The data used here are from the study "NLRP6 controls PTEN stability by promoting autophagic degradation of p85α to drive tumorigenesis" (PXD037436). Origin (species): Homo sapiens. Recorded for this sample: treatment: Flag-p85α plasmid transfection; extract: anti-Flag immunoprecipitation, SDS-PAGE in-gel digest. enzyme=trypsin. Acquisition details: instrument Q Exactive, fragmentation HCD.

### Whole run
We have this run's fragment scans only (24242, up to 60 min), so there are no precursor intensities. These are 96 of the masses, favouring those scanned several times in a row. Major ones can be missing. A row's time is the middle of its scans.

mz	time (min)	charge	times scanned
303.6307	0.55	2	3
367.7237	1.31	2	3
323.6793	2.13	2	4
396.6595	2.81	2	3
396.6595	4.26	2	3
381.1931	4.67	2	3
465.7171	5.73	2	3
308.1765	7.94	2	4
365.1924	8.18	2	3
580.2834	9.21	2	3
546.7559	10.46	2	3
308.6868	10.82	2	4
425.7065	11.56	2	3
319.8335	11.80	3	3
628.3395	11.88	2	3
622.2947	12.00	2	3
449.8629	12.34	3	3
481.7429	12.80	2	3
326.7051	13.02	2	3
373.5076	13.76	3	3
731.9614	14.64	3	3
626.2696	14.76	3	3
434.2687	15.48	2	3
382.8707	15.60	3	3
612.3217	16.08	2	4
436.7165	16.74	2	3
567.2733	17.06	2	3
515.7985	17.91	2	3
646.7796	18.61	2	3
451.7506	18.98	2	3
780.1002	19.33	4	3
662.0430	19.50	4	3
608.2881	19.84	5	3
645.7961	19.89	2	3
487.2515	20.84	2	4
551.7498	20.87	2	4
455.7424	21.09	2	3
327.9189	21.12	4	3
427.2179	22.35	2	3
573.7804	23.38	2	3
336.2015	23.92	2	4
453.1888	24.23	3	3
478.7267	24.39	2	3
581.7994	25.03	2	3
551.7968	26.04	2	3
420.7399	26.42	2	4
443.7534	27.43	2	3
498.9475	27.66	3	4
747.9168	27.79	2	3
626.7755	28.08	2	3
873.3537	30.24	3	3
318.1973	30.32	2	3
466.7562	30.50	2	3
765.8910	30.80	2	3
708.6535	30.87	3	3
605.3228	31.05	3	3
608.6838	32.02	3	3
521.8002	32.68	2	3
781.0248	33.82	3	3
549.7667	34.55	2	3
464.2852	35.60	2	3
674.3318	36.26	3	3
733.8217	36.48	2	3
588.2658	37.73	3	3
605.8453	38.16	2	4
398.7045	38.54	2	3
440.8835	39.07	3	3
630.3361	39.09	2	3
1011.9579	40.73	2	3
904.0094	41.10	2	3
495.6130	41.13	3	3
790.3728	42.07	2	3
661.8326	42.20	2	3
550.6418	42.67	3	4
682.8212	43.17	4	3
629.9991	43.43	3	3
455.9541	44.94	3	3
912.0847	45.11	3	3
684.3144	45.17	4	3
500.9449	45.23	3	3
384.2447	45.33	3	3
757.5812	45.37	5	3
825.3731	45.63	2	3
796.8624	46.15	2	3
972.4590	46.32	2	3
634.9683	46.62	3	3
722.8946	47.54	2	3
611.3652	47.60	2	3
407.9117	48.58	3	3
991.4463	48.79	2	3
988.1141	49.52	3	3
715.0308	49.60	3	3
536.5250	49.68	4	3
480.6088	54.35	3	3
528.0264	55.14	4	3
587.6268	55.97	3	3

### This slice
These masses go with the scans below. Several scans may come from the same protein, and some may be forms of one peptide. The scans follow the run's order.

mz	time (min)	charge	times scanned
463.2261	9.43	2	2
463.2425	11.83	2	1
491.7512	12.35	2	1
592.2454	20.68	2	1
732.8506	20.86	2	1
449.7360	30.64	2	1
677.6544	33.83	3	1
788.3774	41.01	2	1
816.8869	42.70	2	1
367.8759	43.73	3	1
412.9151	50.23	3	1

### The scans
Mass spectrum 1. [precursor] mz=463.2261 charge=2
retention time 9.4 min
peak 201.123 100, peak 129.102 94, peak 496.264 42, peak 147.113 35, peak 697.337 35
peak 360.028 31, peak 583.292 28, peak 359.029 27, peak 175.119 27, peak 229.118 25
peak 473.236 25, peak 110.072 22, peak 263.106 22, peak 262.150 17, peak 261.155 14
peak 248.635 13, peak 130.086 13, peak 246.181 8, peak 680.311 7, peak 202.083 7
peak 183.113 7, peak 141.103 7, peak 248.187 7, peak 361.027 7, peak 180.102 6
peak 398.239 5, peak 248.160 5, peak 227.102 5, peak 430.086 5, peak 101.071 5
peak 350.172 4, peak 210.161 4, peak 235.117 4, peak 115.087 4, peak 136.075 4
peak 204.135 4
Fragment assignments: 175.119 [y1 +R], 262.150 [y2 +S], 496.264 [y4 +PH], 248.635 [y4(2+)], 583.292 [y5 +S], 697.337 [y6 +N], 229.118 [b2 +DL], 680.311 [y6-17], 201.123 [a2], 202.083 [int NS], 235.117 [int PH], 110.072 [immonium H]
Leading candidate: DLNSPHSR, firm, 98%

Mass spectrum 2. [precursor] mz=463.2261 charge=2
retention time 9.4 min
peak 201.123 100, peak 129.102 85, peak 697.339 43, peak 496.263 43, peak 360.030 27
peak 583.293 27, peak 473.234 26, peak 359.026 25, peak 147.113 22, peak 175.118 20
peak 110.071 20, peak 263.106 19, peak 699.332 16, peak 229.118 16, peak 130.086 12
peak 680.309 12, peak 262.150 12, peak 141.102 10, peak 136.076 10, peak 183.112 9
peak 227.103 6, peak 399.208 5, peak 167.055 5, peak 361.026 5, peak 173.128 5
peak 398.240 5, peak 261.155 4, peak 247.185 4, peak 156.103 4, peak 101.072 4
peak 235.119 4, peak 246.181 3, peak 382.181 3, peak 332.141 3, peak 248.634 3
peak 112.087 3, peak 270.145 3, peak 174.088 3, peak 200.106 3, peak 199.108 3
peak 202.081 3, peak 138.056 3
Same precursor as scan 1 and at about the same time. Recurring here: scan 1's b2, y1, y2, y4, y4(2+), y5 and y6.
Fragment assignments: 175.118 [y1 +R], 262.150 [y2 +S], 399.208 [y3 +H], 496.263 [y4 +P], 248.634 [y4(2+)], 583.293 [y5 +S], 697.339 [y6 +N], 229.118 [b2 +DL], 382.181 [y3-17], 680.309 [y6-17], 201.123 [a2], 174.088 [int NS-28], 202.081 [int NS], 235.119 [int PH], 110.071 [immonium H], 112.087 [immonium R-17]
Leading candidate: DLNSPHSR, firm, 99%

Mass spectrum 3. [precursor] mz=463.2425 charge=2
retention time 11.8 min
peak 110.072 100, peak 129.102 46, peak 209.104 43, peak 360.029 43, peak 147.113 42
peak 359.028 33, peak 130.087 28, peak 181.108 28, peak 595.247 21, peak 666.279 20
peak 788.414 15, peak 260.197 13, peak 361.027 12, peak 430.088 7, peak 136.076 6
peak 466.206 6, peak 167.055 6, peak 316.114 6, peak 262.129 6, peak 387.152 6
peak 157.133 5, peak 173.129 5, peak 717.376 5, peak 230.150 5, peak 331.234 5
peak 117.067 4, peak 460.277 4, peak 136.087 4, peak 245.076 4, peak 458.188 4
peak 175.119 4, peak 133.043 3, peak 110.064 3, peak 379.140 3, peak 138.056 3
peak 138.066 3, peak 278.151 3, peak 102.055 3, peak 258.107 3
Fragment assignments: 147.113 [y1 +K], 260.197 [y2 +L], 331.234 [y3 +A], 460.277 [y4 +E], 717.376 [y7 +AAD], 788.414 [y8 +A], 209.104 [b2 +HA], 466.206 [b5 +AAD], 595.247 [b6 +E], 666.279 [b7 +A], 129.102 [y1-18], 130.087 [y1-17], 262.129 [b3-18], 181.108 [a2], 245.076 [int DE], 258.107 [int AAD], 316.114 [int ADE], 387.152 [int AADE], 102.055 [immonium E], 110.072 [immonium H]
Leading candidate: HAAADEALK, firm, 99%

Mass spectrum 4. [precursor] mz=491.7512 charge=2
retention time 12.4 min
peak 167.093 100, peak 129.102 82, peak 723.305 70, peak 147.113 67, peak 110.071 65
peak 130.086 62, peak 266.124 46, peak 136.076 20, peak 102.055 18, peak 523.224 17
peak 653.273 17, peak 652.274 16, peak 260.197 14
Against scan 3, the neutral mass is about 57.02 Da heavier. Shared peaks include scan 3's y1 and y2. Moved by the same mass: scan 3's b2 to 266.124, b5 to 523.224, b6 to 652.274, b7 to 723.305.
Fragment assignments: 147.113 [y1 +K], 260.197 [y2 +L], 266.124 [b2 +[+57.0215]-HA], 523.224 [b5 +AAD], 652.274 [b6 +E], 723.305 [b7 +A], 129.102 [y1-18], 130.086 [y1-17], 167.093 [a1], 102.055 [immonium E], 110.071 [immonium H]
Leading candidate: [+57.0215]-HAAADEALK, fair, 70%

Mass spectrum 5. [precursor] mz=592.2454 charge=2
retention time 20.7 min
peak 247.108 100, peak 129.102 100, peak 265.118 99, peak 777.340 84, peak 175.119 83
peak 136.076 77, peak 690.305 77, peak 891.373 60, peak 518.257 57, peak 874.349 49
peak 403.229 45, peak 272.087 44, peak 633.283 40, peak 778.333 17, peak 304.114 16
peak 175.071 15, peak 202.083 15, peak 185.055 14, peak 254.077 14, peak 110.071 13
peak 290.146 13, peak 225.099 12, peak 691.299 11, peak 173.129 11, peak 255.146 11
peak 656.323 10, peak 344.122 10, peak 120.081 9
Fragment assignments: 175.119 [y1 +R], 290.146 [y2 +D], 403.229 [y3 +L], 518.257 [y4 +D], 633.283 [y5 +D], 690.305 [y6 +G], 777.340 [y7 +S], 891.373 [y8 +N], 874.349 [y8-17], 265.118 [a2], 202.083 [int NS], 136.076 [immonium Y]
Leading candidate: EYNSGDDLDR, firm, 99%

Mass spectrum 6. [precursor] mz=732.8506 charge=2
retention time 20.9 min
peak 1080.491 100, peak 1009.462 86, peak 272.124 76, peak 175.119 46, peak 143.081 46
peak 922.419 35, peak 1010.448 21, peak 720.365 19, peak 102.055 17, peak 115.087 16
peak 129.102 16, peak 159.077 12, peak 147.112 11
Fragment assignments: 175.119 [y1 +R], 720.365 [y7], 922.419 [y9 +SD], 1009.462 [y10 +S], 1080.491 [y11 +A], 143.081 [b2 +AA], 272.124 [b3 +E], 115.087 [a2], 159.077 [int AS], 102.055 [immonium E]
Leading candidate: AAEIASSDSANVSSR, firm, 99%

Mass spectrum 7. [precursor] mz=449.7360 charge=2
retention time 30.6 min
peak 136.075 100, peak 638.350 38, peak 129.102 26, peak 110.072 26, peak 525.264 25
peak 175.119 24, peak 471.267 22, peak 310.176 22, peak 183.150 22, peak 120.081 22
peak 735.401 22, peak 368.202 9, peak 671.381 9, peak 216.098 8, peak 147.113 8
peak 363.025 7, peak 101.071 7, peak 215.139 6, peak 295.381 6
Fragment assignments: 147.113 [y1 +K], 310.176 [y2 +Y], 525.264 [y4 +SQ], 638.350 [y5 +L], 735.401 [y6 +P], 368.202 [y6(2+)], 129.102 [y1-18], 216.098 [int SQ], 101.071 [immonium Q], 136.075 [immonium Y]
Leading candidate: YPLSQYK, firm, 99%

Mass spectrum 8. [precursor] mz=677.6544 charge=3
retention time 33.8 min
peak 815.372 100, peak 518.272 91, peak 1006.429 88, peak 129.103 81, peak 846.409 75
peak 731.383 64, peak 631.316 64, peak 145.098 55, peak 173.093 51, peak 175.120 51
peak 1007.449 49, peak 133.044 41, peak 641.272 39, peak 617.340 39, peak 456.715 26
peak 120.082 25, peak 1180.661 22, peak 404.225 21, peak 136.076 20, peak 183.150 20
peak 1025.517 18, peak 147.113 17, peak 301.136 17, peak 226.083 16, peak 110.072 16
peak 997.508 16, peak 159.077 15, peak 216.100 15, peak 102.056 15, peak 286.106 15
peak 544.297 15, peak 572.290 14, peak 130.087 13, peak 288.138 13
Fragment assignments: 175.120 [y1 +R], 404.225 [y3 +TQ], 518.272 [y4 +N], 617.340 [y5 +V], 731.383 [y6 +N], 846.409 [y7 +D], 159.077 [b2 +TG], 572.290 [b5 +IYH], 815.372 [b8 +GGE], 456.715 [b9(2+) +P], 1025.517 [b10 +L], 997.508 [a10], 216.100 [int NT], 102.056 [immonium E], 110.072 [immonium H], 133.044 [immonium C(cam)], 136.076 [immonium Y]
Leading candidate: TGIYHGGEPLC[+57.0215]DNVNTQR, good, 90%

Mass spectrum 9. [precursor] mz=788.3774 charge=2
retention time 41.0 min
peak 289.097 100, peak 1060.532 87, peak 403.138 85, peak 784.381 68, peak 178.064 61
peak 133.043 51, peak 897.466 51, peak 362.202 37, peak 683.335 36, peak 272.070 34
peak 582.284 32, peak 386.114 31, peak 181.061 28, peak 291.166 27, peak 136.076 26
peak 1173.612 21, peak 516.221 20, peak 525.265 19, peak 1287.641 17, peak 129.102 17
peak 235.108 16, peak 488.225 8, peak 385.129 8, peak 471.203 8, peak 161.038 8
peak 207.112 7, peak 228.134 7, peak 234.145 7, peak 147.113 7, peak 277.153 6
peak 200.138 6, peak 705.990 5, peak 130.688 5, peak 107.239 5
Fragment assignments: 147.113 [y1 +K], 234.145 [y2 +S], 291.166 [y3 +G], 362.202 [y4 +A], 525.265 [y5 +Y], 582.284 [y6 +G], 683.335 [y7 +T], 784.381 [y8 +T], 897.466 [y9 +L], 1060.532 [y10 +Y], 1173.612 [y11 +I], 1287.641 [y12 +N], 289.097 [b2 +C[+57.0215]Q], 403.138 [b3 +N], 516.221 [b4 +I], 129.102 [y1-18], 272.070 [b2-17], 385.129 [b3-18], 386.114 [b3-17], 133.043 [a1], 488.225 [a4], 200.138 [int NI-28], 207.112 [int YA-28], 228.134 [int NI], 235.108 [int YA], 277.153 [int IY], 136.076 [immonium Y]
Leading candidate: C[+57.0215]QNIYLTTGYAGSK, firm, 99%

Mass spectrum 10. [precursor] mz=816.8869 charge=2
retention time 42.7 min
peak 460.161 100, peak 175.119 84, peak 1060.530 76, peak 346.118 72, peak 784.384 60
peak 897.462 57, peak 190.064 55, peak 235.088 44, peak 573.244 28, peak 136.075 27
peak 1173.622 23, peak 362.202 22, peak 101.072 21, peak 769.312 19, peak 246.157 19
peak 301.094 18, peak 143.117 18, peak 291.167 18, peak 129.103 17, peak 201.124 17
Against scan 9, the neutral mass is about 57.02 Da heavier. The peaks in common include scan 9's y3, y4, y8, y9, y10 and y11. Shifted by that mass: that scan's b2 to 346.118, b3 to 460.161, b4 to 573.244.
Fragment assignments: 291.167 [y3 +GSK], 362.202 [y4 +A], 784.384 [y8], 897.462 [y9 +L], 1060.530 [y10 +Y], 1173.622 [y11 +I], 346.118 [b2 +[+57.0215]-C[+57.0215]Q], 460.161 [b3 +N], 573.244 [b4 +I], 129.103 [y1-18], 190.064 [a1], 101.072 [immonium Q], 136.075 [immonium Y]
Leading candidate: [+57.0215]-C[+57.0215]QNIYLTTGYAGSK, fair, 70%

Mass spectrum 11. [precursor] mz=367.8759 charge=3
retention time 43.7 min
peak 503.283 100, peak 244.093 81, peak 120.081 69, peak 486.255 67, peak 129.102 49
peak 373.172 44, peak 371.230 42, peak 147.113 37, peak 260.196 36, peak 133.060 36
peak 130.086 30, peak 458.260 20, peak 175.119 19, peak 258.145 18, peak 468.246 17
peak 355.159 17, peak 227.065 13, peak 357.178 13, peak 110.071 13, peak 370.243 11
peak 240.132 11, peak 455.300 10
Fragment assignments: 147.113 [y1 +K], 260.196 [y2 +L], 503.283 [y4 +DQ], 258.145 [b2 +KE], 373.172 [b3 +D], 486.255 [b4 +L], 129.102 [y1-18], 130.086 [y1-17], 370.243 [y3-18], 371.230 [y3-17], 240.132 [b2-18], 355.159 [b3-18], 468.246 [b4-18], 458.260 [a4], 244.093 [int DQ], 357.178 [int LDQ]
Leading candidate: KEDLLDQLK, firm, 99%

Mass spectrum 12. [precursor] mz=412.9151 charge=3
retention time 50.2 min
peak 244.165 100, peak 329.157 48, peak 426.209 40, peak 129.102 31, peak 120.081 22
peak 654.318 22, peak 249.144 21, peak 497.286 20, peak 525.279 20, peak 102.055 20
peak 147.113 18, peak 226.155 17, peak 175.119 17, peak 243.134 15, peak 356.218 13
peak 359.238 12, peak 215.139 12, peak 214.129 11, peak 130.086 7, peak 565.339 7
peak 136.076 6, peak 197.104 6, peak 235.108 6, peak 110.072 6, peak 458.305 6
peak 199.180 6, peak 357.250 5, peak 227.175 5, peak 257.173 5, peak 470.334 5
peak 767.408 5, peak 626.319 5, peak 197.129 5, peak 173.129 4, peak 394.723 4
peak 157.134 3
Fragment assignments: 147.113 [y1 +K], 244.165 [y2 +P], 357.250 [y3 +I], 470.334 [y4 +L], 214.129 [b2 +GR], 329.157 [b3 +D], 426.209 [b4 +P], 525.279 [b5 +V], 654.318 [b6 +E], 767.408 [b7 +I], 497.286 [b9(2+) +LI], 129.102 [y1-18], 130.086 [y1-17], 226.155 [y2-18], 197.104 [b2-17], 197.129 [int PV], 199.180 [int IL-28], 215.139 [int EI-28], 227.175 [int IL], 243.134 [int EI], 356.218 [int EIL], 102.055 [immonium E]
Leading candidate: GRDPVEILIPK, firm, 99%

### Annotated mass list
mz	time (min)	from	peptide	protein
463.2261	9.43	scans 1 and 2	DLNSPHSR	PIK3CA
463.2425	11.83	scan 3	HAAADEALK	NKRF
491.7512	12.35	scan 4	[+57.0215]-HAAADEALK (uncertain)	NKRF, if the peptide is right
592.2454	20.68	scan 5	EYNSGDDLDR	PIK3CB
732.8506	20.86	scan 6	AAEIASSDSANVSSR	PIK3CB
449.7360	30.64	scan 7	YPLSQYK	PIK3CA
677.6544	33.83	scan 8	TGIYHGGEPLC[+57.0215]DNVNTQR	PIK3CA
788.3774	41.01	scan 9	C[+57.0215]QNIYLTTGYAGSK	NKRF
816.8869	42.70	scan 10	[+57.0215]-C[+57.0215]QNIYLTTGYAGSK (uncertain)	NKRF, if the peptide is right
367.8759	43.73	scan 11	KEDLLDQLK	NKRF
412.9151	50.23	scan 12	GRDPVEILIPK	MEPCE

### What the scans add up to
- Scans 1, 2, 7 and 8: 3 peptides of Phosphatidylinositol 4,5-bisphosphate 3-kinase catalytic subunit alpha isoform (PIK3CA, P42336). These scans cover residues 155-162, 265-271 and 358-375 of its 1068 residues.
- Scans 3, 9 and 11: 3 peptides of NF-kappa-B-repressing factor (NKRF, O15226). These scans cover residues 246-259, 399-407 and 666-674 of its 690 residues. Scans 4 and 10 may belong here too.
- Scans 5 and 6: 2 peptides of Phosphatidylinositol 4,5-bisphosphate 3-kinase catalytic subunit beta isoform (PIK3CB, P42338). These scans cover residues 515-529 and 887-896 of its 1070 residues.